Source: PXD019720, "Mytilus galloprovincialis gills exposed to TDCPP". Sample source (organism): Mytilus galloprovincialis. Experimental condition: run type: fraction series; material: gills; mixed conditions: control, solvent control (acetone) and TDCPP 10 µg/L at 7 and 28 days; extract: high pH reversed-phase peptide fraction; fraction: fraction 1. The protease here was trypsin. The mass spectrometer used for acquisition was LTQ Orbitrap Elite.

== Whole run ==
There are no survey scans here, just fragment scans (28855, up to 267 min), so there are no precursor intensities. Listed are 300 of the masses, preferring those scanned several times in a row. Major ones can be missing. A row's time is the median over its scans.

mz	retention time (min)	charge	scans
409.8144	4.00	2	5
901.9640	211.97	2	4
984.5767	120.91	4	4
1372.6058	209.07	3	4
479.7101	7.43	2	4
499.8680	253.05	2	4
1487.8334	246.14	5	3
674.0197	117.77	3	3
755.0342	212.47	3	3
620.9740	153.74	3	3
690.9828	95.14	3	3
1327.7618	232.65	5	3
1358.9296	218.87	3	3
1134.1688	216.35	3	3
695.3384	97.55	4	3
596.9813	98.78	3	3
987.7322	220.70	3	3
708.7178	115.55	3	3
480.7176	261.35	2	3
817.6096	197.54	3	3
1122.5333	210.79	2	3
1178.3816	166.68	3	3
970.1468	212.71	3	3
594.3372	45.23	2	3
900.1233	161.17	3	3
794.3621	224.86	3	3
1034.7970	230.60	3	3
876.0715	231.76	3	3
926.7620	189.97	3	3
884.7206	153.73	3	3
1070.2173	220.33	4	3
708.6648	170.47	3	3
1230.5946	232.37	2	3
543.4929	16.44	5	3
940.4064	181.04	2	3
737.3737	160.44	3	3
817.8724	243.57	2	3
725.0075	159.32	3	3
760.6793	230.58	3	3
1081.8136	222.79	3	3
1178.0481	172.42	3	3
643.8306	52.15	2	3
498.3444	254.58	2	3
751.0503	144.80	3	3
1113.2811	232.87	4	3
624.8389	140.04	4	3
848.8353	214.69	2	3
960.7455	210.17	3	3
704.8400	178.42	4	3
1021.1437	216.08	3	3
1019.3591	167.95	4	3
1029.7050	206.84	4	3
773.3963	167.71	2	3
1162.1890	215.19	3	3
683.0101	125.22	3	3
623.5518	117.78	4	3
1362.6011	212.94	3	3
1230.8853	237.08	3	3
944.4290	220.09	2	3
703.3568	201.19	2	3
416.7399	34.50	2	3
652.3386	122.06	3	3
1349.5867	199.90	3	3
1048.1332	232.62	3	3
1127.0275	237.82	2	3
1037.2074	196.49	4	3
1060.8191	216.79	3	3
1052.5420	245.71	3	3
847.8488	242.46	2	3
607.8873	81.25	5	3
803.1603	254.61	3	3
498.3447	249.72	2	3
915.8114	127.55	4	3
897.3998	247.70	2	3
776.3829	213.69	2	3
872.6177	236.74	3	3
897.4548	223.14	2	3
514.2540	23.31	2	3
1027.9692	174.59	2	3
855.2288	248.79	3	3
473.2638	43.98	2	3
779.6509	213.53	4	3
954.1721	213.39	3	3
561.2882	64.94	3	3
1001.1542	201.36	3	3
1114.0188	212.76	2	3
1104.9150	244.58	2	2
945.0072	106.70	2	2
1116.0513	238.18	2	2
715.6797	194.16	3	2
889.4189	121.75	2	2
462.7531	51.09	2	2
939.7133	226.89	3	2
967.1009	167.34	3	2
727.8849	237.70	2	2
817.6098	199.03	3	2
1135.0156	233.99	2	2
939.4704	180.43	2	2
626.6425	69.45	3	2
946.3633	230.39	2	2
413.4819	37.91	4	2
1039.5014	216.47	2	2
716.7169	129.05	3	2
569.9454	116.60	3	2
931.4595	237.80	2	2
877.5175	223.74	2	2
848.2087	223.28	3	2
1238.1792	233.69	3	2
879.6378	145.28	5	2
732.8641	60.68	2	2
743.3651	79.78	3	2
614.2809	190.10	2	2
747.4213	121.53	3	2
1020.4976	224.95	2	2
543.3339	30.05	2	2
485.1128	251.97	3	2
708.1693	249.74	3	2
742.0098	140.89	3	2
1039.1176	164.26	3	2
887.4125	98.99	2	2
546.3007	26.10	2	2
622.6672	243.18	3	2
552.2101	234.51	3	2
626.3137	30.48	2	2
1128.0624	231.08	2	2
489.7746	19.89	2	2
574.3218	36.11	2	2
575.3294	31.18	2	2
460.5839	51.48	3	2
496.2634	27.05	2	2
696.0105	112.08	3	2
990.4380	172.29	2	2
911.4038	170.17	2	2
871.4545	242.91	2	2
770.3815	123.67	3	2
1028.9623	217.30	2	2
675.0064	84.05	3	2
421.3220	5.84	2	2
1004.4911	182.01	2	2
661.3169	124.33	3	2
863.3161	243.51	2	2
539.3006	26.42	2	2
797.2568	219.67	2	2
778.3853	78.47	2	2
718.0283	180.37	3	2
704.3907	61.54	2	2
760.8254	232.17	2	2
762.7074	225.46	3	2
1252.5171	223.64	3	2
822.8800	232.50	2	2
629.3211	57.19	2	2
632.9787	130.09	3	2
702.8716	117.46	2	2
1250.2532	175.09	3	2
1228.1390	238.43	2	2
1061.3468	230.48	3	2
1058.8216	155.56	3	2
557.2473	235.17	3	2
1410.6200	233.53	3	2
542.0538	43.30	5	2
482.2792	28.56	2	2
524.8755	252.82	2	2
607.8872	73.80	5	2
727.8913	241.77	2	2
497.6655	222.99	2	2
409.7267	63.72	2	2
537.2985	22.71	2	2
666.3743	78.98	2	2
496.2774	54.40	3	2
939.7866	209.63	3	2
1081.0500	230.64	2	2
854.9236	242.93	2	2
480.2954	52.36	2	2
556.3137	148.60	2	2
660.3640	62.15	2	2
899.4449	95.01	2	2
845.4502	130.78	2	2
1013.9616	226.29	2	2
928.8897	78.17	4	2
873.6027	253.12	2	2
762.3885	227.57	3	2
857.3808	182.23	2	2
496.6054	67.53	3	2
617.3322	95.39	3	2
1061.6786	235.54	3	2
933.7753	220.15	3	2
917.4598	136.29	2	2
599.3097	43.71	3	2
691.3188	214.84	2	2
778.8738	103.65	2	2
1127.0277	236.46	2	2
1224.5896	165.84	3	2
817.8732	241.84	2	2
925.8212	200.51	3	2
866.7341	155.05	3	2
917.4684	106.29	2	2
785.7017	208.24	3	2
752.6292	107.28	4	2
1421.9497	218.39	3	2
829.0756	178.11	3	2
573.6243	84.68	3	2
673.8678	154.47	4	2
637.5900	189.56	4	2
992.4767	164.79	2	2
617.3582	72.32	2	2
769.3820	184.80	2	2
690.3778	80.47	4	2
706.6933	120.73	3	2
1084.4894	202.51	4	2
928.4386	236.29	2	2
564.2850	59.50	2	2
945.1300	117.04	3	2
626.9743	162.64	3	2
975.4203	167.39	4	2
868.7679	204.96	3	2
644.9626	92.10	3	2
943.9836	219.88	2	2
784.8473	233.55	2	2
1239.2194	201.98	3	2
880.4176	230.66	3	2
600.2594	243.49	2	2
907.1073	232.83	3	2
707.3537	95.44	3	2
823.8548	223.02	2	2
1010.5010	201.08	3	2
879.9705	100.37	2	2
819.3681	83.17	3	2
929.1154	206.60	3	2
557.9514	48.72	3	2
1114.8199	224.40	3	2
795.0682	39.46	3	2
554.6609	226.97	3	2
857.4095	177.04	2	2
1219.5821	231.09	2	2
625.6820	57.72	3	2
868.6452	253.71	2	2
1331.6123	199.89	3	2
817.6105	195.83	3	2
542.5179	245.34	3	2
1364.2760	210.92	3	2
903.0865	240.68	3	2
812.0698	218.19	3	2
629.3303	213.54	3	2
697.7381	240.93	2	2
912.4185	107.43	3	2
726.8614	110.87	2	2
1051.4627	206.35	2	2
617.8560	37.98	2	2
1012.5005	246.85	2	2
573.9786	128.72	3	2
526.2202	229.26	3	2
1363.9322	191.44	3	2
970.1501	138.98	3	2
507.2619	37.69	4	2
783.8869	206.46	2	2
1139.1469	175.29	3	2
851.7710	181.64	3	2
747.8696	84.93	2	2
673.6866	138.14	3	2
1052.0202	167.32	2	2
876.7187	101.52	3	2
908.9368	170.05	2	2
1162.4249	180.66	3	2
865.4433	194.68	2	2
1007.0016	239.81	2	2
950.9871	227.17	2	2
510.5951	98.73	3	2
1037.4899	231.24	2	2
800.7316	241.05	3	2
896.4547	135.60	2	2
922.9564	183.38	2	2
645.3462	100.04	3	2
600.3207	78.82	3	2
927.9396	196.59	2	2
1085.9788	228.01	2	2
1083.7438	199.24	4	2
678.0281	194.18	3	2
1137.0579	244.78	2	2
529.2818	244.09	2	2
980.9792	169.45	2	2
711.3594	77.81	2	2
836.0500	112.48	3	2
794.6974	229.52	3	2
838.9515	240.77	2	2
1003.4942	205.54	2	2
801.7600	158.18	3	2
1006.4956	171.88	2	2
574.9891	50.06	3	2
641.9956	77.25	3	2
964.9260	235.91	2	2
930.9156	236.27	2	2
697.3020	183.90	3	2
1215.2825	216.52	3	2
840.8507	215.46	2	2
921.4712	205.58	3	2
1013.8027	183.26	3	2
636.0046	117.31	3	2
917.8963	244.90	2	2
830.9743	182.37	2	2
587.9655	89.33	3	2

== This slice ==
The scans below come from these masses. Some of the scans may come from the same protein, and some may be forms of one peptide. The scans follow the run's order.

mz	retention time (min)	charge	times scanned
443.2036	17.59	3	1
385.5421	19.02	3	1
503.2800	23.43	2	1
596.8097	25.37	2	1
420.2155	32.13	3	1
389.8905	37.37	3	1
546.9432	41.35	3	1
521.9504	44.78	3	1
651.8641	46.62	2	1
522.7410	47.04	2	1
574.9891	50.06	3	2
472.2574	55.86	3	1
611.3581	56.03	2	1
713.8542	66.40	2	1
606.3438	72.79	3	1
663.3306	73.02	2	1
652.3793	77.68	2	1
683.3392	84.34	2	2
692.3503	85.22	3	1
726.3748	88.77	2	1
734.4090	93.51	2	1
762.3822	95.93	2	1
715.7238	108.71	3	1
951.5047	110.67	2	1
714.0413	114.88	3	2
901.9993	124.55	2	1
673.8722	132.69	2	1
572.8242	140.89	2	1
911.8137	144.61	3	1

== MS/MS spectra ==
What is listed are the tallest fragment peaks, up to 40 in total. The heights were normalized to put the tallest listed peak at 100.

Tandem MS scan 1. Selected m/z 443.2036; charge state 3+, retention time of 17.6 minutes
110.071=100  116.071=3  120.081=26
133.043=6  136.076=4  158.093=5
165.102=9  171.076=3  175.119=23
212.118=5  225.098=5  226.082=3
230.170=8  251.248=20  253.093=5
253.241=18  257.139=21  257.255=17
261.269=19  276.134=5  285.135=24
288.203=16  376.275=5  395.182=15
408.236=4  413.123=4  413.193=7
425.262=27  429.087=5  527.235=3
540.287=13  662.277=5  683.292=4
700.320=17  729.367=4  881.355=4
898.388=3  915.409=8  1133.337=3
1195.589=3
Peptide call: HFQNTC(cam)DHLR 99%
From: Vacuolar protein sorting-associated protein 35 (MGAL_10B000338, A0A8B6DMH6)
Fragment assignments:
mz,ion
175.119,y1
288.203,y2
425.262,y3
540.287,y4
700.320,y5
915.409,y7
285.135,b2
413.193,b3
527.235,b4
158.093,y1-NH3
408.236,y3-NH3
683.292,y5-NH3
898.388,y7-NH3
395.182,b3-H2O
257.139,a2
225.098,internal DH-CO
253.093,internal DH
276.134,internal FQ
413.123,internal C(cam)DH
110.071,immonium H
120.081,immonium F
133.043,immonium C(cam)

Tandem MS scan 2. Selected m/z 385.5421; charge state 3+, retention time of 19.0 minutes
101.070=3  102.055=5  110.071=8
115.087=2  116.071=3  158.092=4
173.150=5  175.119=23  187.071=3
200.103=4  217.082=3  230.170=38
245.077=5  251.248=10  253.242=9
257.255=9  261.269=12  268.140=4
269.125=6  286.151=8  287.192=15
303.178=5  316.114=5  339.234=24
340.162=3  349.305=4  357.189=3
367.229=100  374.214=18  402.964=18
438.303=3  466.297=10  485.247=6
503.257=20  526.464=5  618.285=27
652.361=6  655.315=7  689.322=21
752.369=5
Peptide call: (tmt)-HVADEAQR 99%
From: AD domain-containing protein (MGAL_10B004607, A0A8B6GF34)
Fragment assignments:
mz,ion
175.119,y1
303.178,y2
374.214,y3
503.257,y4
618.285,y5
689.322,y6
367.229,b1
466.297,b2
652.361,b4
158.092,y1-NH3
286.151,y2-NH3
357.189,y3-NH3
485.247,y4-H2O
339.234,a1
438.303,a2
187.071,internal AD
200.103,internal AQ
217.082,internal DE-CO
245.077,internal DE
316.114,internal ADE
101.070,immonium Q
102.055,immonium E
110.071,immonium H
230.170,cleaved tag

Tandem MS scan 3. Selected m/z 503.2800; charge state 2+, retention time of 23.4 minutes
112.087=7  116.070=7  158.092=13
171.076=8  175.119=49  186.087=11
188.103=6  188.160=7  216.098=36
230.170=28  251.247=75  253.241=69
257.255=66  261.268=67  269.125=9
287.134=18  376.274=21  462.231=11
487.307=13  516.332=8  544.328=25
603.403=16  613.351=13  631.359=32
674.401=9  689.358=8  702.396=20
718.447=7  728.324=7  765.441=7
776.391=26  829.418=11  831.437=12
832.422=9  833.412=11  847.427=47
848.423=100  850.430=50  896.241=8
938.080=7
Peptide call: (tmt)-SQVSAER 70%
From: Fused (MGAL_10B022898, A0A8B6E5F5), if the peptide is right
Fragment assignments:
mz,ion
175.119,y1
462.231,y4
689.358,y6
544.328,b3
631.359,b4
702.396,b5
831.437,b6
158.092,y1-NH3
287.134,y2-NH3
613.351,b4-H2O
516.332,a3
674.401,a5
112.087,immonium R-NH3
230.170,cleaved tag

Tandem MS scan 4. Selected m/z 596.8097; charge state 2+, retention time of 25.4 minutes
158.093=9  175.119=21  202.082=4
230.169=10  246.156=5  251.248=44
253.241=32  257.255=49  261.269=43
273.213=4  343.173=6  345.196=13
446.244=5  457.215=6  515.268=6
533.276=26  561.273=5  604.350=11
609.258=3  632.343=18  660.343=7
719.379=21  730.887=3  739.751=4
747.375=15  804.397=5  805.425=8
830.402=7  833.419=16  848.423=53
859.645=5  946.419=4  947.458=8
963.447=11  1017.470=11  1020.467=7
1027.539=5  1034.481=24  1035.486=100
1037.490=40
Peptide call: (tmt)-DTSVSNNAR 99%
From: Metalloendopeptidase (MGAL_10B038792, A0A8B6CNH6)
Fragment assignments:
mz,ion
175.119,y1
246.156,y2
561.273,y5
660.343,y6
747.375,y7
848.423,y8
345.196,b1
446.244,b2
533.276,b3
632.343,b4
719.379,b5
833.419,b6
947.458,b7
158.093,y1-NH3
343.173,y3-NH3
457.215,y4-NH3
515.268,b3-H2O
604.350,a4
805.425,a6
230.169,cleaved tag

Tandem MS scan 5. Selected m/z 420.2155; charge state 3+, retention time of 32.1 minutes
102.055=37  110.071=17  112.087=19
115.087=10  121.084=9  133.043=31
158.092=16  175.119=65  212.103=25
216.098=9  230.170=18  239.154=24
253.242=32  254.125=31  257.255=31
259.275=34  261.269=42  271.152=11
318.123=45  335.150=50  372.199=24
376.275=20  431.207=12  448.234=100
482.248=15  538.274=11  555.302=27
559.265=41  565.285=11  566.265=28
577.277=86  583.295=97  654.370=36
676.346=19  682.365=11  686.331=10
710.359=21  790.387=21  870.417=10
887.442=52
Peptide call: TNRPNVELC(cam)R 99%
From: Tektin (MGAL_10B025588, A0A8B6GPN2)
Fragment assignments:
mz,ion
175.119,y1
335.150,y2
448.234,y3
577.277,y4
676.346,y5
790.387,y6
887.442,y7
216.098,b2
372.199,b3
583.295,b5
682.365,b6
158.092,y1-NH3
318.123,y2-NH3
431.207,y3-NH3
559.265,y4-H2O
870.417,y7-NH3
565.285,b5-H2O
566.265,b5-NH3
555.302,a5
654.370,a6
212.103,internal PN
271.152,internal NR
482.248,internal NRPN
102.055,immonium E
112.087,immonium R-NH3
133.043,immonium C(cam)

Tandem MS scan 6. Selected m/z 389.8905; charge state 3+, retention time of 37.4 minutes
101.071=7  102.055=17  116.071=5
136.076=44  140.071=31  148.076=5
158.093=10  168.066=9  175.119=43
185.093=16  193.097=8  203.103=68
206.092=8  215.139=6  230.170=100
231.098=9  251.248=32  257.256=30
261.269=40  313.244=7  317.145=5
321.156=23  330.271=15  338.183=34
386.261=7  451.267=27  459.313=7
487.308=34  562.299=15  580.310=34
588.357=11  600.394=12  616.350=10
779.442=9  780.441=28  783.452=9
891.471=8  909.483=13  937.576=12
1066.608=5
Peptide call: TEK(tmt)ELYR 99%
From: Actin-modulator (MGAL_10B052904, A0A8B6HHG6)
Fragment assignments:
mz,ion
175.119,y1
338.183,y2
451.267,y3
580.310,y4
937.576,y5
1066.608,y6
231.098,b2
588.357,b3
158.093,y1-NH3
321.156,y2-NH3
562.299,y4-H2O
203.103,a2
459.313,internal EK(tmt)-CO
487.308,internal EK(tmt)
600.394,internal K(tmt)EL
616.350,internal EK(tmt)E
102.055,immonium E
136.076,immonium Y
230.170,cleaved tag

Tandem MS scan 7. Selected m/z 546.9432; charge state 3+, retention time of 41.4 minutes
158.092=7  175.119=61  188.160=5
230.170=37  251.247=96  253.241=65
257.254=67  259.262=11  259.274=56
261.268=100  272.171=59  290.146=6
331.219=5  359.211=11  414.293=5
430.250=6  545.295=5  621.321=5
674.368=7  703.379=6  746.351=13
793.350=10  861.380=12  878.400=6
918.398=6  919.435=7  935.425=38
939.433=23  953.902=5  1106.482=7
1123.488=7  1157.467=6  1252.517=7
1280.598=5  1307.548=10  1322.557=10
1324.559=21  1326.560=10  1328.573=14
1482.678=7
Peptide call: (tmt)-EAGGSDDK(tmt)MDR 90%
From: Advillin (MGAL_10B091153, A0A8B6C2D1)
Fragment assignments:
mz,ion
175.119,y1
290.146,y2
1280.598,y10
359.211,b1
430.250,b2
746.351,b6
861.380,b7
158.092,y1-NH3
331.219,a1
230.170,cleaved tag

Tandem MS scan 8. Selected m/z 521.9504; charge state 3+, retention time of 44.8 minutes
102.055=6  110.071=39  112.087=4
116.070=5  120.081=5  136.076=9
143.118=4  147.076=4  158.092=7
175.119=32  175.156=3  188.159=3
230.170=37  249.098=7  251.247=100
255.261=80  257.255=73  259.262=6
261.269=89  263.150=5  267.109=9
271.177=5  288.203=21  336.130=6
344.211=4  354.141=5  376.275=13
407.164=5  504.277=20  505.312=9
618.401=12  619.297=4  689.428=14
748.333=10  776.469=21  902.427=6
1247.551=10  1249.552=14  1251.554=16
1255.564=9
Peptide call: (tmt)-NK(tmt)DEDSELR 90%
From: Vitellogenin domain-containing protein (MGAL_10B076141, A0A8B6HLJ4)
Fragment assignments:
mz,ion
175.119,y1
288.203,y2
504.277,y4
619.297,y5
748.333,y6
344.211,b1
158.092,y1-NH3
271.177,y2-NH3
102.055,immonium E
112.087,immonium R-NH3
230.170,cleaved tag

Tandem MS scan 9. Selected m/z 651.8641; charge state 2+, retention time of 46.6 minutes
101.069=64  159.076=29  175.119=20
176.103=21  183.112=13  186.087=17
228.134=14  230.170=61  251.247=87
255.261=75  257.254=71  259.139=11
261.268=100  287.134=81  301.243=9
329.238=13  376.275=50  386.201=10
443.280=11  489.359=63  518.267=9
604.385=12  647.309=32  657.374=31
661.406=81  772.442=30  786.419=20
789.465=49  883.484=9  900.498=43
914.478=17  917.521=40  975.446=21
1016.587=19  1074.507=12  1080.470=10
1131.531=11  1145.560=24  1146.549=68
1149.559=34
Peptide call: TGQVQQGDLK(tmt) 99%
From: Actin-modulator (MGAL_10B052904, A0A8B6HHG6)
Fragment assignments:
mz,ion
376.275,y1
489.359,y2
604.385,y3
661.406,y4
789.465,y5
917.521,y6
1016.587,y7
159.076,b2
287.134,b3
386.201,b4
772.442,y5-NH3
900.498,y6-NH3
259.139,a3
101.069,immonium Q
230.170,cleaved tag

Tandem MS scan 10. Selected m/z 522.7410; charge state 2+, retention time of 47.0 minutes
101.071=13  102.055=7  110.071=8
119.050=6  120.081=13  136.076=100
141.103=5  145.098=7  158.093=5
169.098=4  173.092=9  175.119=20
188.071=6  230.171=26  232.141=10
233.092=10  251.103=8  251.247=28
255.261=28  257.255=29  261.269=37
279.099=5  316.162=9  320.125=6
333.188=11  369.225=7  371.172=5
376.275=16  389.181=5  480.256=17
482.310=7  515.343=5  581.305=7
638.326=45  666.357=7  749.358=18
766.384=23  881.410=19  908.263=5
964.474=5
Peptide call: no confident match

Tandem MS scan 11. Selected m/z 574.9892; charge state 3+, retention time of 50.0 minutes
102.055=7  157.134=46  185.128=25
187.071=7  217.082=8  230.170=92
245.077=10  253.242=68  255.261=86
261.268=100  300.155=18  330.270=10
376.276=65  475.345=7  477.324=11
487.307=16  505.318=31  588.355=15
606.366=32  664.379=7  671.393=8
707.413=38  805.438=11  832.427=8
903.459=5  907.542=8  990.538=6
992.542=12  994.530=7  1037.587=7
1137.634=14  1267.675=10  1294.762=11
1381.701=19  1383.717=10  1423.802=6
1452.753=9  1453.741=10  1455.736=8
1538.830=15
Peptide call: LADETEK(tmt)TTEK(tmt) 99%
From: Tektin (MGAL_10B025588, A0A8B6GPN2)
Fragment assignments:
mz,ion
376.276,y1
505.318,y2
606.366,y3
707.413,y4
1294.762,y7
1423.802,y8
1538.830,y9
805.438,y10^2+
185.128,b2
300.155,b3
487.307,y2-H2O
588.355,y3-H2O
157.134,a2
102.055,immonium E
230.170,cleaved tag

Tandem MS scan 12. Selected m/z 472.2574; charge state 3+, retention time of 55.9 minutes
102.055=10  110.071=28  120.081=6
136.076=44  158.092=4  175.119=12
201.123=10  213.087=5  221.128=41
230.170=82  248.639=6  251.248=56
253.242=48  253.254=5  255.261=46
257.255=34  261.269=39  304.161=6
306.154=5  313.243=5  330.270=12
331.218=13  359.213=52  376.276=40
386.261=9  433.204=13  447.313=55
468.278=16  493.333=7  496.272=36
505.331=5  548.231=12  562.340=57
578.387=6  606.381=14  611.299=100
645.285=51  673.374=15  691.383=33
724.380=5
Peptide call: (tmt)-EHDLEDAK(tmt) 99%
From: Outer dynein arm-docking complex subunit 4 (MGAL_10B020476, A0A8B6DN15)
Fragment assignments:
mz,ion
376.276,y1
447.313,y2
562.340,y3
691.383,y4
359.213,b1
496.272,b2
248.639,b2^2+
611.299,b3
306.154,b3^2+
724.380,b4
673.374,y4-H2O
331.218,a1
468.278,a2
102.055,immonium E
110.071,immonium H
230.170,cleaved tag

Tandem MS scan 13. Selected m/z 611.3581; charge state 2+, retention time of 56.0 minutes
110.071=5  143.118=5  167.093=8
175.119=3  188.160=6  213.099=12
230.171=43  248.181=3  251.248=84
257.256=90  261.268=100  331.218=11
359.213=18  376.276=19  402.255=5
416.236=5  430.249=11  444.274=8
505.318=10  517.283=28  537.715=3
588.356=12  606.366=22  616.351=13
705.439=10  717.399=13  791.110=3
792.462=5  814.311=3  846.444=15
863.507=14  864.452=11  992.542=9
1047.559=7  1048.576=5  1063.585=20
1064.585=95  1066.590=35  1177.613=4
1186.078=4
Peptide call: (tmt)-EASVTEK(tmt) 99%
From: Advillin (MGAL_10B091153, A0A8B6C2D1)
Fragment assignments:
mz,ion
376.276,y1
505.318,y2
606.366,y3
705.439,y4
792.462,y5
863.507,y6
359.213,b1
430.249,b2
517.283,b3
616.351,b4
717.399,b5
846.444,b6
588.356,y3-H2O
331.218,a1
402.255,a2
230.171,cleaved tag

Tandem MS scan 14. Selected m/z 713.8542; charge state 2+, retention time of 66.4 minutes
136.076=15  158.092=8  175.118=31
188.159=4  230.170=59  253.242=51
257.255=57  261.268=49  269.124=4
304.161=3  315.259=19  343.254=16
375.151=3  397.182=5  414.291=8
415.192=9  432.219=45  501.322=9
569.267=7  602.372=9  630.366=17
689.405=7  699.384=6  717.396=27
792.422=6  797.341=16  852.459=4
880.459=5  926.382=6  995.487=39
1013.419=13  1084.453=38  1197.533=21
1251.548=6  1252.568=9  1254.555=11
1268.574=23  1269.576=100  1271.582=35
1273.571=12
Peptide call: (tmt)-IASESYDQER 99%
From: Integrin alpha 9 (MGAL_10B013679, A0A8B6HJY6)
Fragment assignments:
mz,ion
175.118,y1
304.161,y2
432.219,y3
797.341,y6
926.382,y7
1013.419,y8
1084.453,y9
343.254,b1
414.291,b2
501.322,b3
630.366,b4
717.396,b5
880.459,b6
995.487,b7
158.092,y1-NH3
415.192,y3-NH3
699.384,b5-H2O
315.259,a1
602.372,a4
689.405,a5
852.459,a6
375.151,internal ASES
136.076,immonium Y
230.170,cleaved tag

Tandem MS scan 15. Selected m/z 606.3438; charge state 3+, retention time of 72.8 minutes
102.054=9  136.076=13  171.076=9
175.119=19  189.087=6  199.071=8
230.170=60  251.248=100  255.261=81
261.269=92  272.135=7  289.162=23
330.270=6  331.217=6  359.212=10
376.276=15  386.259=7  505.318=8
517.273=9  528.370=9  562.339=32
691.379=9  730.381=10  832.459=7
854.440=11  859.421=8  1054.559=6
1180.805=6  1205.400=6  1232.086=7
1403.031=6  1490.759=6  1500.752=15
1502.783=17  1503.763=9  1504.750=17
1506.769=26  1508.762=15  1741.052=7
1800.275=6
Peptide call: (tmt)-EIK(tmt)EENVVENR 90%
From: WD repeat-containing protein 63 (MGAL_10B057139, A0A8B6FPZ4)
Fragment assignments:
mz,ion
175.119,y1
289.162,y2
517.273,y4
730.381,y6
859.421,y7
359.212,b1
272.135,y2-NH3
331.217,a1
102.054,immonium E
230.170,cleaved tag

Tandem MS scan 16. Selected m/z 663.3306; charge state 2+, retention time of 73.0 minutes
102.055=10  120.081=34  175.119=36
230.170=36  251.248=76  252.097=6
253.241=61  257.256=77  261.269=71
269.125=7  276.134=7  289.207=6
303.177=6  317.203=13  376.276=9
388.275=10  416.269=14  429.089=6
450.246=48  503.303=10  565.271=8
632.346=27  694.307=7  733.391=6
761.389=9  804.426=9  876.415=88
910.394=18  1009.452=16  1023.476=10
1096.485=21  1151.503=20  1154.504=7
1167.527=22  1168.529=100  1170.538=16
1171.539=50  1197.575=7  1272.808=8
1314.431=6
Peptide call: (tmt)-SVSEEDFQR 99%
From: EF-hand domain-containing protein (MGAL_10B002775, A0A8B6FME1)
Fragment assignments:
mz,ion
175.119,y1
303.177,y2
450.246,y3
565.271,y4
694.307,y5
910.394,y7
1009.452,y8
317.203,b1
416.269,b2
503.303,b3
632.346,b4
761.389,b5
876.415,b6
1023.476,b7
289.207,a1
388.275,a2
733.391,a5
102.055,immonium E
120.081,immonium F
230.170,cleaved tag

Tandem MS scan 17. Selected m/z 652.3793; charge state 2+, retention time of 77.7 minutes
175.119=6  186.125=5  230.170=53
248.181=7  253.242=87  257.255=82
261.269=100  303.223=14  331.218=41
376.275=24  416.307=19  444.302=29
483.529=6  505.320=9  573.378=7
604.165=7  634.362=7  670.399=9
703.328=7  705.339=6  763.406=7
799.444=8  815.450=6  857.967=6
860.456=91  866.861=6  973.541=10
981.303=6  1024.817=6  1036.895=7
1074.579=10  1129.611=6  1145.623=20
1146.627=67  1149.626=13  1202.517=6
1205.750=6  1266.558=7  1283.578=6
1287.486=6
Peptide call: (tmt)-TLPEEEK(tmt) 99%
From: EF-hand domain-containing protein (MGAL_10B091228, A0A8B6GRW9)
Fragment assignments:
mz,ion
376.275,y1
505.320,y2
634.362,y3
763.406,y4
860.456,y5
973.541,y6
331.218,b1
444.302,b2
670.399,b4
799.444,b5
303.223,a1
416.307,a2
230.170,cleaved tag

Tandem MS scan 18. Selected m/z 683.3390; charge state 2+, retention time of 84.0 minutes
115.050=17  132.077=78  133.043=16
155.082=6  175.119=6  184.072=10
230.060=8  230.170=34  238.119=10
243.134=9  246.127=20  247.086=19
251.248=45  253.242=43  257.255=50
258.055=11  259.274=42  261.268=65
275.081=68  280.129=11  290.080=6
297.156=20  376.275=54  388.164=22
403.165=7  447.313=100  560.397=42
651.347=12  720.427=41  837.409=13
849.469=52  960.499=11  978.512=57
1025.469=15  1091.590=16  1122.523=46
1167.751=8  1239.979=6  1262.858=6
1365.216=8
Peptide call: unknown

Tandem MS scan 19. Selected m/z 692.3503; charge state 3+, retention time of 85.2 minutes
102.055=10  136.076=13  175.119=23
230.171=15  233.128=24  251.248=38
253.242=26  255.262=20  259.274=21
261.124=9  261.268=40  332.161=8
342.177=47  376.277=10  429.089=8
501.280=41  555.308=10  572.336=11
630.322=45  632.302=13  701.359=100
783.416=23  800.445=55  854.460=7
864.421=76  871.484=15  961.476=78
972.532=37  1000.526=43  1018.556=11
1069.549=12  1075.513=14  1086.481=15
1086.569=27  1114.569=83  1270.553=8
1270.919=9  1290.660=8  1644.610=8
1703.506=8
Peptide call: (tmt)-RADLDAENPYAEAAPSR 99%
From: FACT complex subunit (MGAL_10B088394, A0A8B6CNF8)
Fragment assignments:
mz,ion
175.119,y1
501.280,y5
630.322,y6
701.359,y7
864.421,y8
961.476,y9
1075.513,y10
572.336,b3
800.445,b5
871.484,b6
1000.526,b7
1114.569,b8
342.177,y3-NH3
555.308,b3-NH3
783.416,b5-NH3
854.460,b6-NH3
972.532,a7
1086.569,a8
233.128,internal PY-CO
261.124,internal PY
332.161,internal PYA
102.055,immonium E
136.076,immonium Y
230.171,cleaved tag

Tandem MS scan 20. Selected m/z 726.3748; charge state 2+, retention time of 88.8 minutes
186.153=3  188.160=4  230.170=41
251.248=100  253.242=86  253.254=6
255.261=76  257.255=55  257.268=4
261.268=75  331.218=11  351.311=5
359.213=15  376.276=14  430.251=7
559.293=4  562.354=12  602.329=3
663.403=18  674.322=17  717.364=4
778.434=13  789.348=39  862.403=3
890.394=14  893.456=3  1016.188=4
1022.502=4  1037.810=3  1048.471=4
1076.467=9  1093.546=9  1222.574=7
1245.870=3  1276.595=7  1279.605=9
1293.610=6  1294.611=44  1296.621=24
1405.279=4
Peptide call: (tmt)-EAEDDTWK(tmt) 99%
From: Outer dynein arm-docking complex subunit 4 (MGAL_10B020476, A0A8B6DN15)
Fragment assignments:
mz,ion
376.276,y1
562.354,y2
663.403,y3
778.434,y4
893.456,y5
1022.502,y6
1093.546,y7
359.213,b1
430.251,b2
559.293,b3
674.322,b4
789.348,b5
890.394,b6
1076.467,b7
331.218,a1
862.403,a6
717.364,p-H2O^2+
230.170,cleaved tag

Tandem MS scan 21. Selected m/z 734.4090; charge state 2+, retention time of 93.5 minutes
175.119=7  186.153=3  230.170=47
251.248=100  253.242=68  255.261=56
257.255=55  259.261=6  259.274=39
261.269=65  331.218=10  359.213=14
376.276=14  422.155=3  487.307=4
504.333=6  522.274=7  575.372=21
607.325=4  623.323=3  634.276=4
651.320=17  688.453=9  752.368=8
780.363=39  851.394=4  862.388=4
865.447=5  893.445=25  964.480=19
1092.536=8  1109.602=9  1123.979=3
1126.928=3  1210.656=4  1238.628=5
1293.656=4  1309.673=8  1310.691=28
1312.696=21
Peptide call: (tmt)-EYEEIAQK(tmt) 99%
From: Dynein heavy chain, axonemal (MGAL_10B002920, A0A8B6BVQ6)
Fragment assignments:
mz,ion
376.276,y1
504.333,y2
575.372,y3
688.453,y4
1109.602,y7
359.213,b1
522.274,b2
651.320,b3
780.363,b4
893.445,b5
964.480,b6
1092.536,b7
487.307,y2-NH3
331.218,a1
623.323,a3
752.368,a4
865.447,a5
422.155,internal YEE
230.170,cleaved tag

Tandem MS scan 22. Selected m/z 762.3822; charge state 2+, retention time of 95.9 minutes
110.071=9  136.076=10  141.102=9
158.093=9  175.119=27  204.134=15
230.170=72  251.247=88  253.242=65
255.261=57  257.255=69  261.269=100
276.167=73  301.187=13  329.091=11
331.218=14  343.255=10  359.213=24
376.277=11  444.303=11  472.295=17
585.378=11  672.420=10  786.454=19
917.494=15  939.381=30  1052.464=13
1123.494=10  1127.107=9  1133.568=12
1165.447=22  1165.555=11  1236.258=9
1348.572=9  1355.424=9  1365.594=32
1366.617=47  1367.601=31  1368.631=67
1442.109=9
Peptide call: (tmt)-ELISGGMSEDTR 99%
From: Dynein heavy chain, axonemal (MGAL_10B002920, A0A8B6BVQ6)
Fragment assignments:
mz,ion
175.119,y1
276.167,y2
939.381,y9
1052.464,y10
1165.555,y11
359.213,b1
472.295,b2
585.378,b3
786.454,b6
917.494,b7
1133.568,b9
158.093,y1-NH3
331.218,a1
444.303,a2
230.170,cleaved tag

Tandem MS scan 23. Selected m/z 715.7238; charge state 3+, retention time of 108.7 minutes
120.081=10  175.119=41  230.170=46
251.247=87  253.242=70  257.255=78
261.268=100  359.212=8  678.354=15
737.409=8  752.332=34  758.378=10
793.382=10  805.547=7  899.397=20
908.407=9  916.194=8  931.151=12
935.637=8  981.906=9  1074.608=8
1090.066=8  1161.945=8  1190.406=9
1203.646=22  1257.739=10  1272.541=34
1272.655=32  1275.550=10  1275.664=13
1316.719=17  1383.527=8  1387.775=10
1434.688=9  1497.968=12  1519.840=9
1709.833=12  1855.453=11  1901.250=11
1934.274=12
Peptide call: (ac)-ADGDK(tmt)AIENEADK(tmt)LR 75%
From: CRAL-TRIO domain-containing protein (MGAL_10B053506, A0A8B6GL75), if the peptide is right
Fragment assignments:
mz,ion
175.119,y1
1074.608,y7
1203.646,y8
1316.719,y9
1387.775,y10
758.378,b5
230.170,cleaved tag

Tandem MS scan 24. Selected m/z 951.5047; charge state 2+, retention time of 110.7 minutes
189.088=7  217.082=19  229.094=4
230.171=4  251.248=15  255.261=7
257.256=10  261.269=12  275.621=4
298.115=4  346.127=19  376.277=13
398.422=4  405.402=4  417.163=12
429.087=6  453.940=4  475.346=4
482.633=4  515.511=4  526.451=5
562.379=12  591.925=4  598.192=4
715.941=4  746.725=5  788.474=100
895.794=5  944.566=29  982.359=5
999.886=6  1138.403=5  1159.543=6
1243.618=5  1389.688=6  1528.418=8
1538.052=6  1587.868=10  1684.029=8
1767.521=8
Peptide call: SEEAINNSIGVPESVK(tmt) 99%
From: Outer dynein arm-docking complex subunit 4 (MGAL_10B020476, A0A8B6DN15)
Fragment assignments:
mz,ion
376.277,y1
475.346,y2
562.379,y3
788.474,y5
944.566,y7
217.082,b2
346.127,b3
417.163,b4
189.088,a2
229.094,internal NN
230.171,cleaved tag

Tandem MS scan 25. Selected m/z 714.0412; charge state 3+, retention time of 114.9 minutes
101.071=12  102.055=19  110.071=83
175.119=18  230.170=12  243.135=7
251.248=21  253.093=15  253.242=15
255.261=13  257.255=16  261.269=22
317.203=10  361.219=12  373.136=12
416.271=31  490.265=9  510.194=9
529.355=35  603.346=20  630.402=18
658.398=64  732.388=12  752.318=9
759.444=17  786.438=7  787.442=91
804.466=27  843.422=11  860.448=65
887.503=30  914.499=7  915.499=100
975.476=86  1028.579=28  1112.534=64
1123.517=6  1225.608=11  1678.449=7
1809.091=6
Peptide call: (tmt)-SVLEEQIHDQEIEVSR 99%
From: Uncharacterized protein (MGAL_10B048308, A0A8B6EZ72)
Fragment assignments:
mz,ion
175.119,y1
361.219,y3
490.265,y4
603.346,y5
732.388,y6
860.448,y7
975.476,y8
1112.534,y9
1225.608,y10
317.203,b1
416.271,b2
529.355,b3
658.398,b4
787.442,b5
915.499,b6
1028.579,b7
843.422,y7-NH3
630.402,a4
759.444,a5
887.503,a6
243.135,internal LE
253.093,internal HD
373.136,internal DQE
510.194,internal HDQE
101.071,immonium Q
102.055,immonium E
110.071,immonium H
230.170,cleaved tag

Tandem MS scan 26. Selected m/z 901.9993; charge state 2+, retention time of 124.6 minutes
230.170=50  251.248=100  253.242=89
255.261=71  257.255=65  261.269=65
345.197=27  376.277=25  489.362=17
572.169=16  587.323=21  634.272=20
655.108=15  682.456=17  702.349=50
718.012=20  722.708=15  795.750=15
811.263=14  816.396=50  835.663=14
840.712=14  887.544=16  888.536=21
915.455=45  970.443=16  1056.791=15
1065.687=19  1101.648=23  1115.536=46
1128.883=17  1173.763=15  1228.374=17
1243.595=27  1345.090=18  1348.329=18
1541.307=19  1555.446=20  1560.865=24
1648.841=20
Peptide call: (tmt)-DLEDNVAEQAIK(tmt) 99%
From: Outer dynein arm-docking complex subunit 4 (MGAL_10B020476, A0A8B6DN15)
Fragment assignments:
mz,ion
376.277,y1
489.362,y2
888.536,y6
1101.648,y8
345.197,b1
587.323,b3
702.349,b4
816.396,b5
915.455,b6
1115.536,b8
1243.595,b9
230.170,cleaved tag

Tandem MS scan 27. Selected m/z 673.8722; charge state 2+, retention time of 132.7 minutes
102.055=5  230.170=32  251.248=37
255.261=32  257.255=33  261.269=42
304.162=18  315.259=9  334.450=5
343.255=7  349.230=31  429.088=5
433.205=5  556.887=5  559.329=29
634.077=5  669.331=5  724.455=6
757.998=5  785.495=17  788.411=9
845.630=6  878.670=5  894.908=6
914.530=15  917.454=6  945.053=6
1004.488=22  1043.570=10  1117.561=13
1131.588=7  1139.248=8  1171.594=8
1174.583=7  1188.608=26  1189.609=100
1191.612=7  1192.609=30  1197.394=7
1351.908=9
Peptide call: (tmt)-LSEILEEER 99%
From: Focal adhesion kinase 1 (MGAL_10B071480, A0A8B6G295)
Fragment assignments:
mz,ion
304.162,y2
433.205,y3
788.411,y6
917.454,y7
1004.488,y8
343.255,b1
559.329,b3
785.495,b5
914.530,b6
1043.570,b7
315.259,a1
102.055,immonium E
230.170,cleaved tag

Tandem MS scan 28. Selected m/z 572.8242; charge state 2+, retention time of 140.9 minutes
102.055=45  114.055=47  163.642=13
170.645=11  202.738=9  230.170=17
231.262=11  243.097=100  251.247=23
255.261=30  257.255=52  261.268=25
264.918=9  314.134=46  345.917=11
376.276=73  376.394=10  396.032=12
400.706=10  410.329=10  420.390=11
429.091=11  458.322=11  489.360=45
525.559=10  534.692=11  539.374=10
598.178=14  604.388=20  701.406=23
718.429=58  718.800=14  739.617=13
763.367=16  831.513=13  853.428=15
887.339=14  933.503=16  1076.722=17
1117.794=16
Peptide call: (ac)-AEALNDLK(tmt) 99%
From: Alpha/beta hydrolase fold-3 domain-containing protein (MGAL_10B028443, A0A8B6FEK5)
Fragment assignments:
mz,ion
376.276,y1
489.360,y2
604.388,y3
718.429,y4
831.513,y5
114.055,b1
243.097,b2
314.134,b3
701.406,y4-NH3
102.055,immonium E
230.170,cleaved tag

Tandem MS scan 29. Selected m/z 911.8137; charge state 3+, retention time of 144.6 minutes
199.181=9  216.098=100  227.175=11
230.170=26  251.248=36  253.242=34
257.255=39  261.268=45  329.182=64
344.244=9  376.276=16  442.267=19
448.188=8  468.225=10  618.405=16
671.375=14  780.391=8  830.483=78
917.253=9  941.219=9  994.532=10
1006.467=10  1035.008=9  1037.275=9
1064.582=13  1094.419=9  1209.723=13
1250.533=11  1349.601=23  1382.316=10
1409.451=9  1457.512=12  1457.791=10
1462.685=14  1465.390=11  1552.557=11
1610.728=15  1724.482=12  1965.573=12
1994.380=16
Peptide call: TNIIIVEDGTEDK(tmt)MDPDELK(tmt) 90%
From: Advillin (MGAL_10B091153, A0A8B6C2D1)
Fragment assignments:
mz,ion
376.276,y1
618.405,y3
830.483,y5
216.098,b2
329.182,b3
442.267,b4
230.170,cleaved tag

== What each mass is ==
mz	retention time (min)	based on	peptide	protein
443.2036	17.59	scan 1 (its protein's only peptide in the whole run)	HFQNTC(cam)DHLR	Vacuolar protein sorting-associated protein 35 (A0A8B6DMH6) (rests on one peptide)
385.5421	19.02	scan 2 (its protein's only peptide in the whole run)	(tmt)-HVADEAQR	AD domain-containing protein (A0A8B6GF34) (rests on one peptide)
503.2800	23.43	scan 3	(tmt)-SQVSAER (uncertain)	Fused (A0A8B6E5F5), if the peptide is right
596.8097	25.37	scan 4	(tmt)-DTSVSNNAR	Metalloendopeptidase (A0A8B6CNH6)
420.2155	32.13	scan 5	TNRPNVELC(cam)R	Tektin (A0A8B6GPN2)
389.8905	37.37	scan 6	TEK(tmt)ELYR	Actin-modulator (A0A8B6HHG6)
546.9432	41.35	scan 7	(tmt)-EAGGSDDK(tmt)MDR	Advillin (A0A8B6C2D1)
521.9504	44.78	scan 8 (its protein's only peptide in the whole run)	(tmt)-NK(tmt)DEDSELR	Vitellogenin domain-containing protein (A0A8B6HLJ4) (rests on one peptide)
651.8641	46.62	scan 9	TGQVQQGDLK(tmt)	Actin-modulator (A0A8B6HHG6)
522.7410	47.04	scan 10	unlabelled	-
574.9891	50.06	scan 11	LADETEK(tmt)TTEK(tmt)	Tektin (A0A8B6GPN2)
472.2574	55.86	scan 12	(tmt)-EHDLEDAK(tmt)	Outer dynein arm-docking complex subunit 4 (A0A8B6DN15)
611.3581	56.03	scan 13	(tmt)-EASVTEK(tmt)	Advillin (A0A8B6C2D1)
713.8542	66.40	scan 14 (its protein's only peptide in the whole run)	(tmt)-IASESYDQER	Integrin alpha 9 (A0A8B6HJY6) (rests on one peptide)
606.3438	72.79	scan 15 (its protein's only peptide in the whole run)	(tmt)-EIK(tmt)EENVVENR	WD repeat-containing protein 63 (A0A8B6FPZ4) (rests on one peptide)
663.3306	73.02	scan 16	(tmt)-SVSEEDFQR	EF-hand domain-containing protein (A0A8B6FME1)
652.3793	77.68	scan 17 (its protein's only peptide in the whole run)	(tmt)-TLPEEEK(tmt)	EF-hand domain-containing protein (A0A8B6GRW9) (rests on one peptide)
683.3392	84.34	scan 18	unlabelled	-
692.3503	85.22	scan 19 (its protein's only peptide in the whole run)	(tmt)-RADLDAENPYAEAAPSR	FACT complex subunit (A0A8B6CNF8) (rests on one peptide)
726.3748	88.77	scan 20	(tmt)-EAEDDTWK(tmt)	Outer dynein arm-docking complex subunit 4 (A0A8B6DN15)
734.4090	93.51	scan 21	(tmt)-EYEEIAQK(tmt)	Dynein heavy chain, axonemal (A0A8B6BVQ6)
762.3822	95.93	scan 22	(tmt)-ELISGGMSEDTR	Dynein heavy chain, axonemal (A0A8B6BVQ6)
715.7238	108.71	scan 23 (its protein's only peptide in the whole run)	(ac)-ADGDK(tmt)AIENEADK(tmt)LR (uncertain)	CRAL-TRIO domain-containing protein (A0A8B6GL75), if the peptide is right (rests on one peptide)
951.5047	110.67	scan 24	SEEAINNSIGVPESVK(tmt)	Outer dynein arm-docking complex subunit 4 (A0A8B6DN15)
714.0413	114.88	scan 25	(tmt)-SVLEEQIHDQEIEVSR	Uncharacterized protein (A0A8B6EZ72)
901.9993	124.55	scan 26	(tmt)-DLEDNVAEQAIK(tmt)	Outer dynein arm-docking complex subunit 4 (A0A8B6DN15)
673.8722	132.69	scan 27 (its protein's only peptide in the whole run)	(tmt)-LSEILEEER	Focal adhesion kinase 1 (A0A8B6G295) (rests on one peptide)
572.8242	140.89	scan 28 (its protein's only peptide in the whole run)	(ac)-AEALNDLK(tmt)	Alpha/beta hydrolase fold-3 domain-containing protein (A0A8B6FEK5) (rests on one peptide)
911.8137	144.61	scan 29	TNIIIVEDGTEDK(tmt)MDPDELK(tmt)	Advillin (A0A8B6C2D1)

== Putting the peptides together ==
- Scans 5 and 11: 2 peptides of Tektin (MGAL_10B025588, A0A8B6GPN2). These scans cover residues 44-54 and 321-330 of its 402 residues.
- Scans 6 and 9: 2 peptides of Actin-modulator (MGAL_10B052904, A0A8B6HHG6). These scans cover residues 274-280 and 295-304 of its 369 residues.
- Scans 7, 13 and 29: 3 peptides of Advillin (MGAL_10B091153, A0A8B6C2D1). These scans cover residues 198-204, 224-243 and 261-271 of its 808 residues.
- Scans 12, 20, 24 and 26: 4 peptides of Outer dynein arm-docking complex subunit 4 (MGAL_10B020476, A0A8B6DN15). These scans cover residues 130-145, 361-368, 438-445 and 478-489 of its 660 residues.
- Scans 21 and 22: 2 peptides of Dynein heavy chain, axonemal (MGAL_10B002920, A0A8B6BVQ6). These scans cover residues 578-585 and 1867-1878 of its 3340 residues.